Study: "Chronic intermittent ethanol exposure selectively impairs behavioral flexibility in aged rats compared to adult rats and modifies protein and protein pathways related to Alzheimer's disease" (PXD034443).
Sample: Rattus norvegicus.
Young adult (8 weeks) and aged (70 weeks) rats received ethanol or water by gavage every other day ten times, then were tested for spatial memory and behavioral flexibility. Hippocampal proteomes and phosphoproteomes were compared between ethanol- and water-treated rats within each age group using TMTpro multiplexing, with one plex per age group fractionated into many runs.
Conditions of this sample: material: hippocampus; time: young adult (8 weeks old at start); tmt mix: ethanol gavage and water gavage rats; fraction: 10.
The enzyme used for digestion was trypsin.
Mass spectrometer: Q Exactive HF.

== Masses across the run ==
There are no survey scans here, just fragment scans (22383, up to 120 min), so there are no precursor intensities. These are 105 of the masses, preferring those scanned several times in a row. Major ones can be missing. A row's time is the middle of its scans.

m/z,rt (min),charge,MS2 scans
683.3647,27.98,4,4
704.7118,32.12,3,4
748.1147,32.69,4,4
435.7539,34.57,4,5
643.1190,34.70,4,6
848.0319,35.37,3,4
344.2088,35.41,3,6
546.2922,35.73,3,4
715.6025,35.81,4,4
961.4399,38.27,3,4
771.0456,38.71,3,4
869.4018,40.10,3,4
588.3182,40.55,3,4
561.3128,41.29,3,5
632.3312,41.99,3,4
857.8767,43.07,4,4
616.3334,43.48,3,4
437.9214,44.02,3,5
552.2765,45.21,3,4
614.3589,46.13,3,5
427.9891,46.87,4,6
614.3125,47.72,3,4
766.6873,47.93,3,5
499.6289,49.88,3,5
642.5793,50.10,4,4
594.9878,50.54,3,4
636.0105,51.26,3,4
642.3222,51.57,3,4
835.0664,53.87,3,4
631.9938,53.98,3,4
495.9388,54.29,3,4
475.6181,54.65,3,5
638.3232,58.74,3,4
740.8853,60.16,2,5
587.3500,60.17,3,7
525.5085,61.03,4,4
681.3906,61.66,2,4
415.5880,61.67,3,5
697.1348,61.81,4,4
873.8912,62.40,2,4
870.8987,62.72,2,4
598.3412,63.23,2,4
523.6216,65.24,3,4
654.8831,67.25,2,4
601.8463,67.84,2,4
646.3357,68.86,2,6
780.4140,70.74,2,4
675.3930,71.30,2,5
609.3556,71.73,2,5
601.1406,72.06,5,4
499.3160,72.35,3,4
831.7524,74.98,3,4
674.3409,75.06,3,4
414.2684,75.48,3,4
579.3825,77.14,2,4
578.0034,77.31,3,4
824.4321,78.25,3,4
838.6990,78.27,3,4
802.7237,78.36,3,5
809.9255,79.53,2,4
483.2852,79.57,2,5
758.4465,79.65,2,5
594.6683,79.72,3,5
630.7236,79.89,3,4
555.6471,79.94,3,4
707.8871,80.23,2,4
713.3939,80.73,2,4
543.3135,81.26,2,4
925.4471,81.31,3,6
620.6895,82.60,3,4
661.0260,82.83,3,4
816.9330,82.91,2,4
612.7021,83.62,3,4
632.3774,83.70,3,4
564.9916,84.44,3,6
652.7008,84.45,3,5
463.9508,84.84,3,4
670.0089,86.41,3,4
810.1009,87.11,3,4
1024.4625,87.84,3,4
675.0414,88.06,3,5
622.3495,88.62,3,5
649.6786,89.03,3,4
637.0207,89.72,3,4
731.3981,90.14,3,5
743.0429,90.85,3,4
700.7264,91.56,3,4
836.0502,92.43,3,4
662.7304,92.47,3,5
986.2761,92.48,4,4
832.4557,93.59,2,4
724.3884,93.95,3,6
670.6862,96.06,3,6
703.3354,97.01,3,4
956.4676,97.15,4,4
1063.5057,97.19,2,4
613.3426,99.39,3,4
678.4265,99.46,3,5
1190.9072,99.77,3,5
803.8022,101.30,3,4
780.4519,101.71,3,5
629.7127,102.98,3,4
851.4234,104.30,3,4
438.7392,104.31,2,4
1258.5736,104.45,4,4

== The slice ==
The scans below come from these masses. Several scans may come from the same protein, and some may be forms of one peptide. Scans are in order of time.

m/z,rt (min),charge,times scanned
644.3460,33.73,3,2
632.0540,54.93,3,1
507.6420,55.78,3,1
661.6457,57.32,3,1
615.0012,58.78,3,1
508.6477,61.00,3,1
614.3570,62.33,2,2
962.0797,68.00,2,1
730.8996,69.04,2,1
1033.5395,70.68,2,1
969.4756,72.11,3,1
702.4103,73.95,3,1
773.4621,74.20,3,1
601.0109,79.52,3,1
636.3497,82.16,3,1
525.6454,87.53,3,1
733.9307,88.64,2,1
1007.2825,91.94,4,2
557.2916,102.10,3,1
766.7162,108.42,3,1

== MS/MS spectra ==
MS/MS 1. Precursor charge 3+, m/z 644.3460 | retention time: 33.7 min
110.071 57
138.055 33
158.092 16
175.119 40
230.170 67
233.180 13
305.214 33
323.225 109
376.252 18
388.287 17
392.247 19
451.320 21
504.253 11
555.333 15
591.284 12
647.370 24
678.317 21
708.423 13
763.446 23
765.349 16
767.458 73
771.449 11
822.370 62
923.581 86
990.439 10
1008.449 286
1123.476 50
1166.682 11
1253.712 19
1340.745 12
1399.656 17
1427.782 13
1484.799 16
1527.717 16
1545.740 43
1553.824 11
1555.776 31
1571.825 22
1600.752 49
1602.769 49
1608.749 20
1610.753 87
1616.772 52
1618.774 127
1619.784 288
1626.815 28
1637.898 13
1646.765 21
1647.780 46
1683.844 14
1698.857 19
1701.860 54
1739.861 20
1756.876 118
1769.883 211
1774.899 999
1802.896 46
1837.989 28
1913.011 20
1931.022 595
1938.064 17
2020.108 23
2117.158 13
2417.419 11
Likeliest peptide: (tmtpro)-AK(tmtpro)DWGSSSGSQGR [very strong]
Ion assignments: 158.092 is y1-NH3, 175.119 is y1, 305.214 is cleaved tag, 376.252 is b1, 504.253 is y5, 555.333 is b4 2+, 591.284 is y6, 678.317 is y7, 765.349 is y8, 822.370 is y9, 923.581 is b3, 990.439 is y10-H2O, 1008.449 is y10, 1123.476 is y11, 1166.682 is b5, 1253.712 is b6, 1340.745 is b7, 1427.782 is b8, 1484.799 is b9, 1553.824 is b10-H2O, 1555.776 is y12, 1571.825 is b10, 1931.022 is precursor

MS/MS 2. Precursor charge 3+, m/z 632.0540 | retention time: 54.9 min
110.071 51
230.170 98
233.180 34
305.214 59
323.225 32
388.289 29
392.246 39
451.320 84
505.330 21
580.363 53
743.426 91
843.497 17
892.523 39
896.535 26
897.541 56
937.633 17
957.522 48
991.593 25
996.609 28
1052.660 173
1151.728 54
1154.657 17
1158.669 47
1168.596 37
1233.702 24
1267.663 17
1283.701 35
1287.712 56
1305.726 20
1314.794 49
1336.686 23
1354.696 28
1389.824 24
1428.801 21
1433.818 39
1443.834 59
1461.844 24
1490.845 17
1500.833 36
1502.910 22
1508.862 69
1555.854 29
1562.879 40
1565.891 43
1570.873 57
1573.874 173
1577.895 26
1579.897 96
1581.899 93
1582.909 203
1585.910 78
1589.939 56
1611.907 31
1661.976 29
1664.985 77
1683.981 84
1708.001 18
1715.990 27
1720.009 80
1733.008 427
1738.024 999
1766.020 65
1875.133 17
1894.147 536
Likeliest peptide: (tmtpro)-SLK(tmtpro)DVYEK(tmtpro) [strong]
Ion assignments: 305.214 is cleaved tag, 392.246 is b1, 451.320 is y1, 505.330 is b2, 580.363 is y2, 743.426 is y3, 937.633 is b3, 957.522 is y5, 1052.660 is b4, 1151.728 is b5, 1314.794 is b6, 1389.824 is y6, 1443.834 is b7, 1502.910 is y7, 1894.147 is precursor

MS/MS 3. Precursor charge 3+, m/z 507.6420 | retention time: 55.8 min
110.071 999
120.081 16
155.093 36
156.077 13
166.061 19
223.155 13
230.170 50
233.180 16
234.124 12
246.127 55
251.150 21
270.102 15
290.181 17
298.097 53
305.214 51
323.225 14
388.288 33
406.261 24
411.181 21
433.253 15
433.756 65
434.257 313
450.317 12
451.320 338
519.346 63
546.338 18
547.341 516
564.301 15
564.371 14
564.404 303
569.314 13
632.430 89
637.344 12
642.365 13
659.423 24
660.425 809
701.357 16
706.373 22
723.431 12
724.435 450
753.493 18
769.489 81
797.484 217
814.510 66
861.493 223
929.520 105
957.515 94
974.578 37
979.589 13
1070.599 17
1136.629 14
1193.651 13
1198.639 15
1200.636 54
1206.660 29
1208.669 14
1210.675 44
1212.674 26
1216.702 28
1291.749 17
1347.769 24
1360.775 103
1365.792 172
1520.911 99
Likeliest peptide: (tmtpro)-EILHC(cam)LK(tmtpro) [very strong]
Ion assignments: 110.071 is H immonium, 223.155 is internal LH-CO, 251.150 is internal LH, 270.102 is internal HC(cam)-CO, 298.097 is internal HC(cam), 305.214 is cleaved tag, 406.261 is a1, 411.181 is internal LHC(cam), 434.257 is b1, 451.320 is y1, 519.346 is a2, 547.341 is b2, 564.404 is y2, 632.430 is a3, 660.425 is b3, 724.435 is y3, 769.489 is a4, 797.484 is b4, 861.493 is y4, 929.520 is a5, 957.515 is b5, 974.578 is y5, 1070.599 is b6, 1520.911 is precursor

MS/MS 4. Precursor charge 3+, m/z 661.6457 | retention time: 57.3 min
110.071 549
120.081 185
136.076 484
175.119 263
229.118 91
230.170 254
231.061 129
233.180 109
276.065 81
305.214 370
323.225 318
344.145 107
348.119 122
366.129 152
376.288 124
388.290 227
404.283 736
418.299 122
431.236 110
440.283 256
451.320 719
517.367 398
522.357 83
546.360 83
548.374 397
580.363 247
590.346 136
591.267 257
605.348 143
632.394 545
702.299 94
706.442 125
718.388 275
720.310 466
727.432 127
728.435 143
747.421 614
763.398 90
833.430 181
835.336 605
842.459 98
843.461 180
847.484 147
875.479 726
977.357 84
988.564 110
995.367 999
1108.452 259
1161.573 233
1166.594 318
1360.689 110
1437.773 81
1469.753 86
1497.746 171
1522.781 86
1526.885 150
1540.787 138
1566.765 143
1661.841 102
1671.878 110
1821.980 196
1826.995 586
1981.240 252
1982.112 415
Likeliest peptide: (tmtpro)-VLDDQLC(cam)DEC(cam)QGAR [very strong]
Ion assignments: 175.119 is y1, 305.214 is cleaved tag, 344.145 is internal LDD, 376.288 is a1, 404.283 is b1, 431.236 is y4, 517.367 is b2, 591.267 is y5, 632.394 is b3, 702.299 is y6-H2O, 720.310 is y6, 747.421 is b4, 835.336 is y7, 847.484 is a5, 875.479 is b5, 977.357 is y8-H2O, 988.564 is b6, 995.367 is y8, 1108.452 is y9

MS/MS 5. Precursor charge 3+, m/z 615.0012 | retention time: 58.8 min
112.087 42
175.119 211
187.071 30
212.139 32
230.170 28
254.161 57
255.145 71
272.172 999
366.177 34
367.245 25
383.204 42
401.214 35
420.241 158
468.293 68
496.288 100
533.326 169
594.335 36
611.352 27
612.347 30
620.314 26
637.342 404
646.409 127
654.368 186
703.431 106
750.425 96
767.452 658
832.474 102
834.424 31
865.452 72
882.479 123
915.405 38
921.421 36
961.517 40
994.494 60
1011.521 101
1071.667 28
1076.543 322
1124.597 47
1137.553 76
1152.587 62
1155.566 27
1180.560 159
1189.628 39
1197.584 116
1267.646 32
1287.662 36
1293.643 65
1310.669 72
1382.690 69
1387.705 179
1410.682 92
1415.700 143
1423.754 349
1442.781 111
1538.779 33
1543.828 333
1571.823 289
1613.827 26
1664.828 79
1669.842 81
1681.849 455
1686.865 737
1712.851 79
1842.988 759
Likeliest peptide: (tmtpro)-DLLGEEDIPREPR [very strong]
Ion assignments: 112.087 is R-NH3 immonium, 175.119 is y1, 187.071 is internal GE, 254.161 is y2-H2O, 255.145 is y2-NH3, 272.172 is y2, 367.245 is internal IPR, 383.204 is y3-H2O, 401.214 is y3, 420.241 is b1, 496.288 is internal IPRE, 533.326 is b2, 637.342 is y5-NH3, 646.409 is b3, 654.368 is y5, 703.431 is b4, 750.425 is y6-NH3, 767.452 is y6, 832.474 is b5, 865.452 is y7-NH3, 882.479 is y7, 961.517 is b6, 994.494 is y8-NH3, 1011.521 is y8, 1076.543 is b7, 1180.560 is y10-NH3, 1189.628 is b8, 1197.584 is y10, 1293.643 is y11-NH3, 1310.669 is y11, 1423.754 is y12, 1442.781 is b10, 1543.828 is a11, 1571.823 is b11, 1842.988 is precursor

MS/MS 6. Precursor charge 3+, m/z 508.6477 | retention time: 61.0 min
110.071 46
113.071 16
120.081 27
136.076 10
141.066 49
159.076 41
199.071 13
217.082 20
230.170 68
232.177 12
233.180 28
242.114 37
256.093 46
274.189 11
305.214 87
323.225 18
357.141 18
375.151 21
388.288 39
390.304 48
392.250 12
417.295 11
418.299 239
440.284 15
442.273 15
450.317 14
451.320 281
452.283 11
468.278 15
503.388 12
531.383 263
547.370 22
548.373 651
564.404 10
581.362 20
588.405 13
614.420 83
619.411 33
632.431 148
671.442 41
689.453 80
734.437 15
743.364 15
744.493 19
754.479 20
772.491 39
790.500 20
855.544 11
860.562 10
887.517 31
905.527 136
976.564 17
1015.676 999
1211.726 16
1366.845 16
Likeliest peptide: (tmtpro)-ILTGTDAPK(tmtpro) [very strong]
Ion assignments: 141.066 is internal TG-H2O, 159.076 is internal TG, 199.071 is internal TD-H2O, 217.082 is internal TD, 305.214 is cleaved tag, 375.151 is internal TGTD, 390.304 is a1, 418.299 is b1, 451.320 is y1, 503.388 is a2, 531.383 is b2, 548.373 is y2, 614.420 is b3-H2O, 619.411 is y3, 632.431 is b3, 671.442 is b4-H2O, 689.453 is b4, 734.437 is y4, 772.491 is b5-H2O, 790.500 is b5, 887.517 is b6-H2O, 905.527 is b6, 976.564 is b7

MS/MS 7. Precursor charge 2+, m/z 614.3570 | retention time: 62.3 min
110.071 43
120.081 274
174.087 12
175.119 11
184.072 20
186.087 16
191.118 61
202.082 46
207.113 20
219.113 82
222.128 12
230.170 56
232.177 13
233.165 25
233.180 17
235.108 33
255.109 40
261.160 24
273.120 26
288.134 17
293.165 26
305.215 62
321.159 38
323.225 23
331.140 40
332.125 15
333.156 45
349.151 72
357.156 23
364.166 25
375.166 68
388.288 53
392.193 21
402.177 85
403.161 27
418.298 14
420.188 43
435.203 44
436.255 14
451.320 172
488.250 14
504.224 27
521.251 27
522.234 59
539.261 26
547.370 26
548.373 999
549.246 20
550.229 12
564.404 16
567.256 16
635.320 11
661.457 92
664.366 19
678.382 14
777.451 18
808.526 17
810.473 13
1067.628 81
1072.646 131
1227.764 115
Likeliest peptide: FANSFIPK(tmtpro) [very strong]
Ion assignments: 120.081 is F immonium, 174.087 is internal NS-CO, 184.072 is internal NS-H2O, 186.087 is internal AN, 191.118 is a2, 202.082 is internal NS, 207.113 is internal SF-CO, 219.113 is b2, 233.165 is internal FI-CO, 235.108 is internal SF, 255.109 is internal ANS-H2O, 261.160 is internal FI, 273.120 is internal ANS, 305.215 is cleaved tag, 331.140 is internal NSF-H2O, 333.156 is b3, 349.151 is internal NSF, 392.193 is a4, 402.177 is b4-H2O, 403.161 is b4-NH3, 420.188 is b4, 451.320 is y1, 539.261 is a5, 548.373 is y2, 549.246 is b5-H2O, 550.229 is b5-NH3, 567.256 is b5, 661.457 is y3, 808.526 is y4

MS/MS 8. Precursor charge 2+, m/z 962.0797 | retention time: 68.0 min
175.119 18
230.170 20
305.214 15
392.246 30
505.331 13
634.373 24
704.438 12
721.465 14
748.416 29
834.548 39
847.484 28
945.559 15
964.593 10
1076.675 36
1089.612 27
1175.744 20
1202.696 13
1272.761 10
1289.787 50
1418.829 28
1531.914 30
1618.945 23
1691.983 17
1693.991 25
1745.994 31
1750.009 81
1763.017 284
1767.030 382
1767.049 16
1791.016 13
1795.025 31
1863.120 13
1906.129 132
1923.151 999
Likeliest peptide: (tmtpro)-SLENVLEINK(tmtpro)R [very strong]
Ion assignments: 175.119 is y1, 305.214 is cleaved tag, 392.246 is b1, 505.331 is b2, 634.373 is b3, 704.438 is y3-NH3, 721.465 is y3, 748.416 is b4, 834.548 is y4, 847.484 is b5, 1076.675 is y6, 1089.612 is b7, 1175.744 is y7, 1202.696 is b8, 1272.761 is y8-NH3, 1289.787 is y8, 1418.829 is y9, 1531.914 is y10, 1923.151 is precursor

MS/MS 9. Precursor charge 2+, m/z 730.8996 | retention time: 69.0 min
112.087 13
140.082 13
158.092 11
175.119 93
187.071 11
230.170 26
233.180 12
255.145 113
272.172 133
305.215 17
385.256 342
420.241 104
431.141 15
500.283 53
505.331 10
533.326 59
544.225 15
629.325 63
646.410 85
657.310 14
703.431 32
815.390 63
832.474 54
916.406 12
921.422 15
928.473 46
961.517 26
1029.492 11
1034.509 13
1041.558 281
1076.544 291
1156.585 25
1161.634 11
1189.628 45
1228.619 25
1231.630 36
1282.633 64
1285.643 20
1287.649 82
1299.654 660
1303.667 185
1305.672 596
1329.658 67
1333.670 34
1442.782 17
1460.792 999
Relative to scan 5, this peptide measures about 382.20 Da lighter. Shared peaks include scan 5's b3, b4, b5, b6, b7, b8, y1 and y2. Shifted by that mass: that scan's y6 to 385.256 (y3 here), y7 to 500.283 (y4 here), y8 to 629.325 (y5 here), y10 to 815.390 (y7 here), y11 to 928.473 (y8 here).
Likeliest peptide: (tmtpro)-DLLGEEDIPR [very strong]
Ion assignments: 112.087 is R-NH3 immonium, 158.092 is y1-NH3, 175.119 is y1, 255.145 is y2-NH3, 272.172 is y2, 305.215 is cleaved tag, 385.256 is y3, 420.241 is b1, 431.141 is internal GEED, 500.283 is y4, 505.331 is a2, 533.326 is b2, 629.325 is y5, 646.410 is b3, 703.431 is b4, 815.390 is y7, 832.474 is b5, 928.473 is y8, 961.517 is b6, 1041.558 is y9, 1076.544 is b7, 1161.634 is a8, 1189.628 is b8, 1460.792 is precursor

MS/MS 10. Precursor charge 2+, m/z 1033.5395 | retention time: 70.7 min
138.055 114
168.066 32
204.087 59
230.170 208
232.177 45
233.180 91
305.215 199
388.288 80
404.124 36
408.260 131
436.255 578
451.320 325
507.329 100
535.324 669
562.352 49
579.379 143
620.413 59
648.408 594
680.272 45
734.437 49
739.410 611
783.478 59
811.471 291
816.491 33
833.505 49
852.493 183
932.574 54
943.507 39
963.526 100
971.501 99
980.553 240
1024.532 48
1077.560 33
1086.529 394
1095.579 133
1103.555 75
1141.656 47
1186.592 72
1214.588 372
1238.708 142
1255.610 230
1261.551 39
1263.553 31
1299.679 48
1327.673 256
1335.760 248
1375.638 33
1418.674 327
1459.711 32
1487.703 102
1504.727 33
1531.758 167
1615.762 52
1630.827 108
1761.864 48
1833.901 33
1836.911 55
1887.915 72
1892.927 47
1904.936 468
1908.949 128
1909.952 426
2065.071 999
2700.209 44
Likeliest peptide: (tmtpro)-MVIYC(cam)DQIC(cam)QK(tmtpro) [very strong]
Ion assignments: 305.215 is cleaved tag, 404.124 is internal C(cam)DQ, 408.260 is a1, 436.255 is b1, 451.320 is y1, 507.329 is a2, 535.324 is b2, 562.352 is y2-NH3, 579.379 is y2, 620.413 is a3, 648.408 is b3, 739.410 is y3, 783.478 is a4, 811.471 is b4, 852.493 is y4, 943.507 is a5, 963.526 is y5-NH3, 971.501 is b5, 980.553 is y5, 1024.532 is precursor-H2O 2+, 1077.560 is y6-H2O, 1086.529 is b6, 1095.579 is y6, 1186.592 is a7, 1214.588 is b7, 1255.610 is y7, 1299.679 is a8, 1327.673 is b8, 1418.674 is y8, 1459.711 is a9, 1487.703 is b9, 1531.758 is y9, 1615.762 is b10, 1630.827 is y10

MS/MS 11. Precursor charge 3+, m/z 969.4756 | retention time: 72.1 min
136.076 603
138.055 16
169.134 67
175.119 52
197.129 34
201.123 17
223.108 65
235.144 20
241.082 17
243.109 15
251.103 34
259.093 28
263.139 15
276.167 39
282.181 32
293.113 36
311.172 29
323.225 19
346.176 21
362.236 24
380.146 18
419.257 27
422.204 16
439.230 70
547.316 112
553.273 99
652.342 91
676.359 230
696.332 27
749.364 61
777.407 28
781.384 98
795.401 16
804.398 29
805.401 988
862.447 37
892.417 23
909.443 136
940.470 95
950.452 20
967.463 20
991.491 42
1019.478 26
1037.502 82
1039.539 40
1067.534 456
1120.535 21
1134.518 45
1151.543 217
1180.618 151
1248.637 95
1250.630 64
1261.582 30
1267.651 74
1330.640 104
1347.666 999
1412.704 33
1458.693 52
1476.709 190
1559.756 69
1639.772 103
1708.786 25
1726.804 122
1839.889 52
Likeliest peptide: (tmtpro)-GGQEEYVLSYEPVNQQEVNYTR [very strong]
Ion assignments: 136.076 is Y immonium, 169.134 is internal PV-CO, 175.119 is y1, 197.129 is internal PV, 201.123 is internal LS, 223.108 is internal SY-CO, 235.144 is internal YV-CO, 241.082 is internal EE-H2O, 243.109 is internal NQ, 251.103 is internal SY, 259.093 is internal EE, 263.139 is internal YV, 276.167 is y2, 293.113 is internal EY, 311.172 is internal PVN, 362.236 is b1, 380.146 is internal SYE, 419.257 is b2, 422.204 is y3-NH3, 439.230 is y3, 547.316 is b3, 553.273 is y4, 652.342 is y5, 676.359 is b4, 696.332 is internal PVNQQE, 777.407 is a5, 781.384 is y6, 805.401 is b5, 892.417 is y7-NH3, 909.443 is y7, 950.452 is b6-H2O, 1037.502 is y8, 1039.539 is a7, 1067.534 is b7, 1134.518 is y9-NH3, 1151.543 is y9, 1180.618 is b8, 1267.651 is b9, 1330.640 is y11-NH3, 1347.666 is y11, 1412.704 is b10-H2O, 1458.693 is y12-H2O, 1476.709 is y12, 1559.756 is b11, 1639.772 is y13, 1708.786 is y14-H2O, 1726.804 is y14, 1839.889 is y15

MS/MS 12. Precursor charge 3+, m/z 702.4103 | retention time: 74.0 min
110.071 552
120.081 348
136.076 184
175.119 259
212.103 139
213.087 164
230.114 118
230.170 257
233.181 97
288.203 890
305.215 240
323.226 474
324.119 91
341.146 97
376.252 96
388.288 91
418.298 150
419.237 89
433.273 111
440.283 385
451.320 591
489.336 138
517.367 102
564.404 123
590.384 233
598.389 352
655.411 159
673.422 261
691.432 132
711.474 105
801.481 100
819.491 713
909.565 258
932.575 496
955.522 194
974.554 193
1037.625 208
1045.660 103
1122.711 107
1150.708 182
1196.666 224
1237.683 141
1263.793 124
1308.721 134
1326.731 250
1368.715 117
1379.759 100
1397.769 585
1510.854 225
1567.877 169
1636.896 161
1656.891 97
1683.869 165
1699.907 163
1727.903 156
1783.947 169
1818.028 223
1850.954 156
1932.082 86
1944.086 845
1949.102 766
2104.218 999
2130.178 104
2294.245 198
Likeliest peptide: (tmtpro)-K(tmtpro)GDQILSVN(-nh3)GVDLR [weak]
Ion assignments: 175.119 is y1, 288.203 is y2, 305.215 is cleaved tag, 909.565 is b3, 955.522 is y9, 1037.625 is b4, 1122.711 is a5, 1150.708 is b5, 1196.666 is y11, 1263.793 is b6, 1368.715 is y13, 1818.028 is b12

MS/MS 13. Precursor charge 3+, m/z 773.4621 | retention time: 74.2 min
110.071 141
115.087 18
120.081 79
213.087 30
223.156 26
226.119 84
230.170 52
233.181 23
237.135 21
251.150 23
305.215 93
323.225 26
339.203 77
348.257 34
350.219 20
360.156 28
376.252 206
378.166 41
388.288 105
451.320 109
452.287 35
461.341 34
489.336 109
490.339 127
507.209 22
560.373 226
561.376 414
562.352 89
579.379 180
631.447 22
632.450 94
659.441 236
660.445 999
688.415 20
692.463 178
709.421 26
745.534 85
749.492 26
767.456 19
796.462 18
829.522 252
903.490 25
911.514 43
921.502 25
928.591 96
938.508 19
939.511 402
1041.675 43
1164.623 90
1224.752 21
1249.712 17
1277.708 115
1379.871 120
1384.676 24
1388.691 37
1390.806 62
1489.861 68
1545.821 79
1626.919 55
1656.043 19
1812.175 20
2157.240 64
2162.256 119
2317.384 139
Likeliest peptide: (ac)-STFEK(tmtpro)PQIIVHIQK(tmtpro) [very strong]
Ion assignments: 110.071 is H immonium, 120.081 is F immonium, 213.087 is b2-H2O, 305.215 is cleaved tag, 339.203 is internal PQI, 350.219 is internal IVH, 360.156 is b3-H2O, 378.166 is b3, 451.320 is y1, 452.287 is internal PQII, 507.209 is b4, 562.352 is y2-NH3, 579.379 is y2, 688.415 is internal PQIIVH, 692.463 is y3, 709.421 is internal FEK(tmtpro), 767.456 is precursor-H2O 3+, 829.522 is y4, 911.514 is a5, 921.502 is b5-H2O, 928.591 is y5, 939.511 is b5, 1041.675 is y6, 1164.623 is b7, 1249.712 is a8, 1277.708 is b8, 1379.871 is y9, 1489.861 is b10, 1626.919 is b11, 1812.175 is y10

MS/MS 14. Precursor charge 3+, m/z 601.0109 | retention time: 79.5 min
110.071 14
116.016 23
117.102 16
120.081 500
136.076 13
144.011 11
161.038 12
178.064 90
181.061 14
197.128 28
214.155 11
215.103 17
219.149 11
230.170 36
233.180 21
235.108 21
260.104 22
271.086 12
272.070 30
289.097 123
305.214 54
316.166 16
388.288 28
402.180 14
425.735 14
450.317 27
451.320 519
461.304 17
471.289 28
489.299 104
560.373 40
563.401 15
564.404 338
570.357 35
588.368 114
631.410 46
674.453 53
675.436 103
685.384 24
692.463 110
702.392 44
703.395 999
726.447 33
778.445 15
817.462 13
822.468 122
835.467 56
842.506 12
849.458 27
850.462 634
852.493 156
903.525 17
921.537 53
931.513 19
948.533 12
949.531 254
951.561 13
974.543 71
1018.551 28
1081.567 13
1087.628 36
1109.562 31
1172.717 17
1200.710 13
Likeliest peptide: (tmtpro)-PSVDFVC(cam)QLK(tmtpro) [very strong]
Ion assignments: 120.081 is F immonium, 215.103 is internal VD, 260.104 is internal VC(cam), 289.097 is internal C(cam)Q, 305.214 is cleaved tag, 402.180 is internal C(cam)QL, 451.320 is y1, 461.304 is a2, 471.289 is b2-H2O, 489.299 is b2, 560.373 is a3, 564.404 is y2, 570.357 is b3-H2O, 588.368 is b3, 674.453 is y3-H2O, 675.436 is y3-NH3, 685.384 is b4-H2O, 692.463 is y3, 703.395 is b4, 822.468 is a5, 835.467 is y4-NH3, 850.462 is b5, 852.493 is y4, 921.537 is a6, 931.513 is b6-H2O, 949.531 is b6, 951.561 is y5, 1081.567 is a7, 1109.562 is b7

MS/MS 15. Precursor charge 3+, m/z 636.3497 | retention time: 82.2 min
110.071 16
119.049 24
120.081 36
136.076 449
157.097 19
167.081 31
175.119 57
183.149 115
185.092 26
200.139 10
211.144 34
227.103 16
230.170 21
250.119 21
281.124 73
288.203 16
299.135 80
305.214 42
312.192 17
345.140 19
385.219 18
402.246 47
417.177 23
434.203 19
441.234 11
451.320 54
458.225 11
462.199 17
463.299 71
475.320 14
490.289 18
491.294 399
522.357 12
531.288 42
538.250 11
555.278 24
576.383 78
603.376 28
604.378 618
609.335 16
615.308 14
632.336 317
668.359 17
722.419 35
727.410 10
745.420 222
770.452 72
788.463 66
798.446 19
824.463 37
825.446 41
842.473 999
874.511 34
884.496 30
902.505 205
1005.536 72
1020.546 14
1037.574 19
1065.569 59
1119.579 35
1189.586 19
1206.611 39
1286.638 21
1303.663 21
Likeliest peptide: (tmtpro)-WIPSNYPITENIR [very strong]
Ion assignments: 136.076 is Y immonium, 157.097 is internal PS-CO, 167.081 is internal PS-H2O, 175.119 is y1, 183.149 is internal IP-CO, 185.092 is internal PS, 211.144 is internal IP, 281.124 is internal PSN-H2O, 288.203 is y2, 299.135 is internal PSN, 305.214 is cleaved tag, 312.192 is internal PIT, 345.140 is internal TEN, 385.219 is y3-NH3, 402.246 is y3, 441.234 is internal PITE, 458.225 is internal ITEN, 462.199 is internal PSNY, 463.299 is a1, 491.294 is b1, 531.288 is y4, 555.278 is internal PITEN, 576.383 is a2, 604.378 is b2, 615.308 is y5-NH3, 632.336 is y5, 668.359 is internal PITENI, 727.410 is y6-H2O, 745.420 is y6, 770.452 is b4-H2O, 788.463 is b4, 824.463 is y7-H2O, 825.446 is y7-NH3, 842.473 is y7, 874.511 is a5, 884.496 is b5-H2O, 902.505 is b5, 1005.536 is y8, 1037.574 is a6, 1065.569 is b6, 1119.579 is y9, 1189.586 is y10-NH3, 1206.611 is y10, 1286.638 is y11-NH3, 1303.663 is y11

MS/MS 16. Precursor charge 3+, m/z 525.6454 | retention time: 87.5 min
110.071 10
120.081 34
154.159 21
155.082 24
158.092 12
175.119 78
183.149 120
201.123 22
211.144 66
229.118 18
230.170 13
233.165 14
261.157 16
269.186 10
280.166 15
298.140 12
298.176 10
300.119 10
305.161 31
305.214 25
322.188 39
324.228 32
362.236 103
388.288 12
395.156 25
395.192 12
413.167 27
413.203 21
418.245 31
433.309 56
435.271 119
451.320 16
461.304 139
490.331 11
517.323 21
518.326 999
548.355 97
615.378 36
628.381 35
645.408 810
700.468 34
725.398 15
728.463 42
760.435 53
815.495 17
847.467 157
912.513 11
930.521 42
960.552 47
Likeliest peptide: (tmtpro)-GVGPLSDPILFR [very strong]
Ion assignments: 120.081 is F immonium, 155.082 is internal GP, 158.092 is y1-NH3, 175.119 is y1, 183.149 is internal PL-CO, 201.123 is internal LS, 211.144 is internal PL, 280.166 is internal PLS-H2O, 298.176 is internal PLS, 300.119 is internal SDP, 305.161 is y2-NH3, 305.214 is cleaved tag, 322.188 is y2, 324.228 is internal PIL, 362.236 is b1, 413.203 is internal PLSD, 418.245 is y3-NH3, 433.309 is a2, 435.271 is y3, 461.304 is b2, 490.331 is a3, 518.326 is b3, 548.355 is y4, 615.378 is b4, 628.381 is y5-NH3, 645.408 is y5, 700.468 is a5, 728.463 is b5, 760.435 is y6, 815.495 is b6, 847.467 is y7, 912.513 is b7-H2O, 930.521 is b7, 960.552 is y8

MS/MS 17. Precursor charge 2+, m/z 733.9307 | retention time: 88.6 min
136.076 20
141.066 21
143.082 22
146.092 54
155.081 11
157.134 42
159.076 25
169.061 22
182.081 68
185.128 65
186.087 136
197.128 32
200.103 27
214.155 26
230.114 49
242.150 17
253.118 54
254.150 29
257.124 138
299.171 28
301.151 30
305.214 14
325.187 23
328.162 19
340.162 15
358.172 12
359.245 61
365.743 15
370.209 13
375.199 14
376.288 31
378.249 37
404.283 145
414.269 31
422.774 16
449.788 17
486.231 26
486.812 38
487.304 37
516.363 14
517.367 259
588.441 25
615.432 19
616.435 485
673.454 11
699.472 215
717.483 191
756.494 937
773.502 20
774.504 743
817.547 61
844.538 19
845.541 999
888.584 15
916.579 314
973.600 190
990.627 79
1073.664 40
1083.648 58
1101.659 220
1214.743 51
Likeliest peptide: no confident match

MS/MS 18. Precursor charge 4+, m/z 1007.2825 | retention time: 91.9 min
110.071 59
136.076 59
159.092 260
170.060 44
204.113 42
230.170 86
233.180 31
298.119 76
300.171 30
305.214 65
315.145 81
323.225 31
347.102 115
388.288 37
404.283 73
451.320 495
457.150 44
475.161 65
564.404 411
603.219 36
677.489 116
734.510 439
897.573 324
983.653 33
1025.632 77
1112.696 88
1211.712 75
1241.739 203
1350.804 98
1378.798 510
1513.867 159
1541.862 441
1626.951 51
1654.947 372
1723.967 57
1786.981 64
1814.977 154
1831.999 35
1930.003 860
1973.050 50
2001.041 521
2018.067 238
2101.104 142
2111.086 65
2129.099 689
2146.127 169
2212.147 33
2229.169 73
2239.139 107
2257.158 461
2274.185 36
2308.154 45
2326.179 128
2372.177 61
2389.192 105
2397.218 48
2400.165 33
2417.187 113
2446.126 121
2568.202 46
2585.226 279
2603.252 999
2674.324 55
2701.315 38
Likeliest peptide: (tmtpro)-VFK(tmtpro)EEHYLC(cam)DAQQC(cam)ADVIWQYGLLK(tmtpro) [very strong]
Ion assignments: 110.071 is H immonium, 136.076 is Y immonium, 159.092 is W immonium, 300.171 is internal IW, 305.214 is cleaved tag, 315.145 is internal WQ, 347.102 is internal C(cam)DA, 404.283 is b1, 451.320 is y1, 475.161 is internal C(cam)DAQ, 564.404 is y2, 677.489 is y3, 734.510 is y4, 897.573 is y5, 983.653 is b3, 1025.632 is y6, 1112.696 is b4, 1211.712 is y7, 1241.739 is b5, 1350.804 is a6, 1378.798 is b6, 1513.867 is a7, 1541.862 is b7, 1626.951 is a8, 1654.947 is b8, 1786.981 is a9, 1814.977 is b9, 1930.003 is b10, 1973.050 is a11, 2001.041 is b11, 2101.104 is a12, 2111.086 is b12-H2O, 2129.099 is b12, 2212.147 is y16, 2229.169 is a13, 2239.139 is b13-H2O, 2257.158 is b13, 2372.177 is y17, 2389.192 is a14, 2400.165 is b14-NH3, 2417.187 is b14, 2585.226 is b16-H2O, 2603.252 is b16

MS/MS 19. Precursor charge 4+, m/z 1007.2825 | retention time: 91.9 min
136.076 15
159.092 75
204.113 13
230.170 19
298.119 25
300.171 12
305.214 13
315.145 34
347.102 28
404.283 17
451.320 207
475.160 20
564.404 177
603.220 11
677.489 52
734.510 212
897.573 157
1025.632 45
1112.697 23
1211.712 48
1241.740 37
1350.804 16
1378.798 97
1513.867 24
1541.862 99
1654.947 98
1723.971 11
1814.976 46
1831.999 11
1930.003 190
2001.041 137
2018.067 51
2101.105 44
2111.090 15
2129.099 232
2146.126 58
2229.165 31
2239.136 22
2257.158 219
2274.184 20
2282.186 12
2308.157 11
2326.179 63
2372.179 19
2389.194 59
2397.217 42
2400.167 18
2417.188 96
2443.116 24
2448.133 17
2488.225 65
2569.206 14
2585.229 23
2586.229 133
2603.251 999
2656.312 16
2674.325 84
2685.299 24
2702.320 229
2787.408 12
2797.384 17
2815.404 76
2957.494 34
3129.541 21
The same precursor as scan 18 and at about the same time. Shared peaks include that scan's y1, y2, y3, y4, y5, y6, y7 and y17.
Likeliest peptide: (tmtpro)-VFK(tmtpro)EEHYLC(cam)DAQQC(cam)ADVIWQYGLLK(tmtpro) [very strong]
Ion assignments: 136.076 is Y immonium, 159.092 is W immonium, 300.171 is internal IW, 305.214 is cleaved tag, 315.145 is internal WQ, 347.102 is internal C(cam)DA, 404.283 is b1, 451.320 is y1, 475.160 is internal C(cam)DAQ, 564.404 is y2, 677.489 is y3, 734.510 is y4, 897.573 is y5, 1025.632 is y6, 1112.697 is b4, 1211.712 is y7, 1241.740 is b5, 1350.804 is a6, 1378.798 is b6, 1513.867 is a7, 1541.862 is b7, 1654.947 is b8, 1814.976 is b9, 1930.003 is b10, 2001.041 is b11, 2101.105 is a12, 2111.090 is b12-H2O, 2129.099 is b12, 2229.165 is a13, 2239.136 is b13-H2O, 2257.158 is b13, 2372.179 is y17, 2389.194 is a14, 2400.167 is b14-NH3, 2417.188 is b14, 2488.225 is b15, 2585.229 is b16-H2O, 2586.229 is b16-NH3, 2603.251 is b16, 2674.325 is a17, 2685.299 is b17-NH3, 2702.320 is b17, 2787.408 is a18, 2797.384 is b18-H2O, 2815.404 is b18, 3129.541 is b20

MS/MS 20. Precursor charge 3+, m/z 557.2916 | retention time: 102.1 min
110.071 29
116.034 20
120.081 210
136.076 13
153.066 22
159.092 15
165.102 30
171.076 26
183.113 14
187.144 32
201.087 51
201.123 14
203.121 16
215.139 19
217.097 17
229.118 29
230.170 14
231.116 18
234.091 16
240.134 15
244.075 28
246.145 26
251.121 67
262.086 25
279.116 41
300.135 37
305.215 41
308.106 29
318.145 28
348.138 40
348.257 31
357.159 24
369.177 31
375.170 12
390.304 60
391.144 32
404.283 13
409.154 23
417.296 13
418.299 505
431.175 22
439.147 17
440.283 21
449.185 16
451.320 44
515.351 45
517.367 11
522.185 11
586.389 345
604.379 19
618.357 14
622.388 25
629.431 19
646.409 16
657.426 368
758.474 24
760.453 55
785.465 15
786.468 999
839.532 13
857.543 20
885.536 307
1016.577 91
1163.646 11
Likeliest peptide: unassigned

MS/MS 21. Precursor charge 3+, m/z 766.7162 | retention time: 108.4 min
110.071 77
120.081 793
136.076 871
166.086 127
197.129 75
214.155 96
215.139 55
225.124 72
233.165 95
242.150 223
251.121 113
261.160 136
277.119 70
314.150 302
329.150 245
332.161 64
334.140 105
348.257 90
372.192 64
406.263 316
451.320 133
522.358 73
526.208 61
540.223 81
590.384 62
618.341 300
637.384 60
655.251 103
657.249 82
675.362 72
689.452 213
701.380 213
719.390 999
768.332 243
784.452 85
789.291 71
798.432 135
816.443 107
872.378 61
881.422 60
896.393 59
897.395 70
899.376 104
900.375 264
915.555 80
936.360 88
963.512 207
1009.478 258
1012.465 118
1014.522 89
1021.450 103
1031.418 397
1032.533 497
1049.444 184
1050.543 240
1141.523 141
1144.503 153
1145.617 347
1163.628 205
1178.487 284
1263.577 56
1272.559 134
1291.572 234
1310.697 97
Likeliest peptide: (tmtpro)-TPDTPFSLFEGMAGTIYF [very strong]
Ion assignments: 120.081 is F immonium, 136.076 is Y immonium, 166.086 is y1, 197.129 is internal TI-H2O, 215.139 is internal TI, 233.165 is internal LF-CO, 261.160 is internal LF, 277.119 is internal FE, 314.150 is internal PFS-H2O, 329.150 is y2, 332.161 is internal PFS, 334.140 is internal FEG, 406.263 is b1, 618.341 is b3, 701.380 is b4-H2O, 719.390 is b4, 798.432 is b5-H2O, 816.443 is b5, 963.512 is b6, 1032.533 is b7-H2O, 1050.543 is b7, 1145.617 is b8-H2O, 1163.628 is b8, 1310.697 is b9

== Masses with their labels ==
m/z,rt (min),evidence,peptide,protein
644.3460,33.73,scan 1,(tmtpro)-AK(tmtpro)DWGSSSGSQGR,Dlg4
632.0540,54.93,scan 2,(tmtpro)-SLK(tmtpro)DVYEK(tmtpro),Ankmy2
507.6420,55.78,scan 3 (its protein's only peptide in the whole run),(tmtpro)-EILHC(cam)LK(tmtpro),Nsun2 (rests on one peptide)
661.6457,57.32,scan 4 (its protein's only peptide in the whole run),(tmtpro)-VLDDQLC(cam)DEC(cam)QGAR,Cpeb4 (rests on one peptide)
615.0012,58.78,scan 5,(tmtpro)-DLLGEEDIPREPR,Dlg4
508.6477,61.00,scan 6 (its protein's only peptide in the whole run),(tmtpro)-ILTGTDAPK(tmtpro),Smarca4 (rests on one peptide)
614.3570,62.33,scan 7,FANSFIPK(tmtpro),Vps53
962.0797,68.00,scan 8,(tmtpro)-SLENVLEINK(tmtpro)R,Dlg4
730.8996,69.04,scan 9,(tmtpro)-DLLGEEDIPR,Dlg4
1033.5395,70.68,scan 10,(tmtpro)-MVIYC(cam)DQIC(cam)QK(tmtpro),Ankmy2
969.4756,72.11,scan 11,(tmtpro)-GGQEEYVLSYEPVNQQEVNYTR,Dlg1
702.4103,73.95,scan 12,(tmtpro)-K(tmtpro)GDQILSVN(-nh3)GVDLR (uncertain),"Dlg4, if the peptide is right"
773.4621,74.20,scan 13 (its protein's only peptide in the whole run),(ac)-STFEK(tmtpro)PQIIVHIQK(tmtpro),Dnaaf10 (rests on one peptide)
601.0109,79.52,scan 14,(tmtpro)-PSVDFVC(cam)QLK(tmtpro),Lancl1
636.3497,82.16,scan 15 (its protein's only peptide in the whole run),(tmtpro)-WIPSNYPITENIR,Ttpal (rests on one peptide)
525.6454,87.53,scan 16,(tmtpro)-GVGPLSDPILFR,Dcc
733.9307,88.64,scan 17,no label,-
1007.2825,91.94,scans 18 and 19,(tmtpro)-VFK(tmtpro)EEHYLC(cam)DAQQC(cam)ADVIWQYGLLK(tmtpro),Lancl1
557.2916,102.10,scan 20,no label,-
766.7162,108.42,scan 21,(tmtpro)-TPDTPFSLFEGMAGTIYF,Lancl1

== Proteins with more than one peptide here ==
- Scans 1, 5, 8 and 9: 4 peptides of Disks large homolog 4 (Dlg4, P31016). These scans cover residues 300-312, 504-516 and 654-664 of its 724 residues. Scan 12 may belong here too.
- Scans 2 and 10: 2 peptides of Ankyrin repeat and MYND domain containing 2 (Ankmy2, A0ABK0LW01). These scans cover residues 401-411 and 423-430 of its 500 residues.
- Scans 14, 18, 19 and 21: 3 peptides of Glutathione S-transferase LANCL1 (Lancl1, Q9QX69). These scans cover residues 246-255, 292-316 and 365-382 of its 399 residues.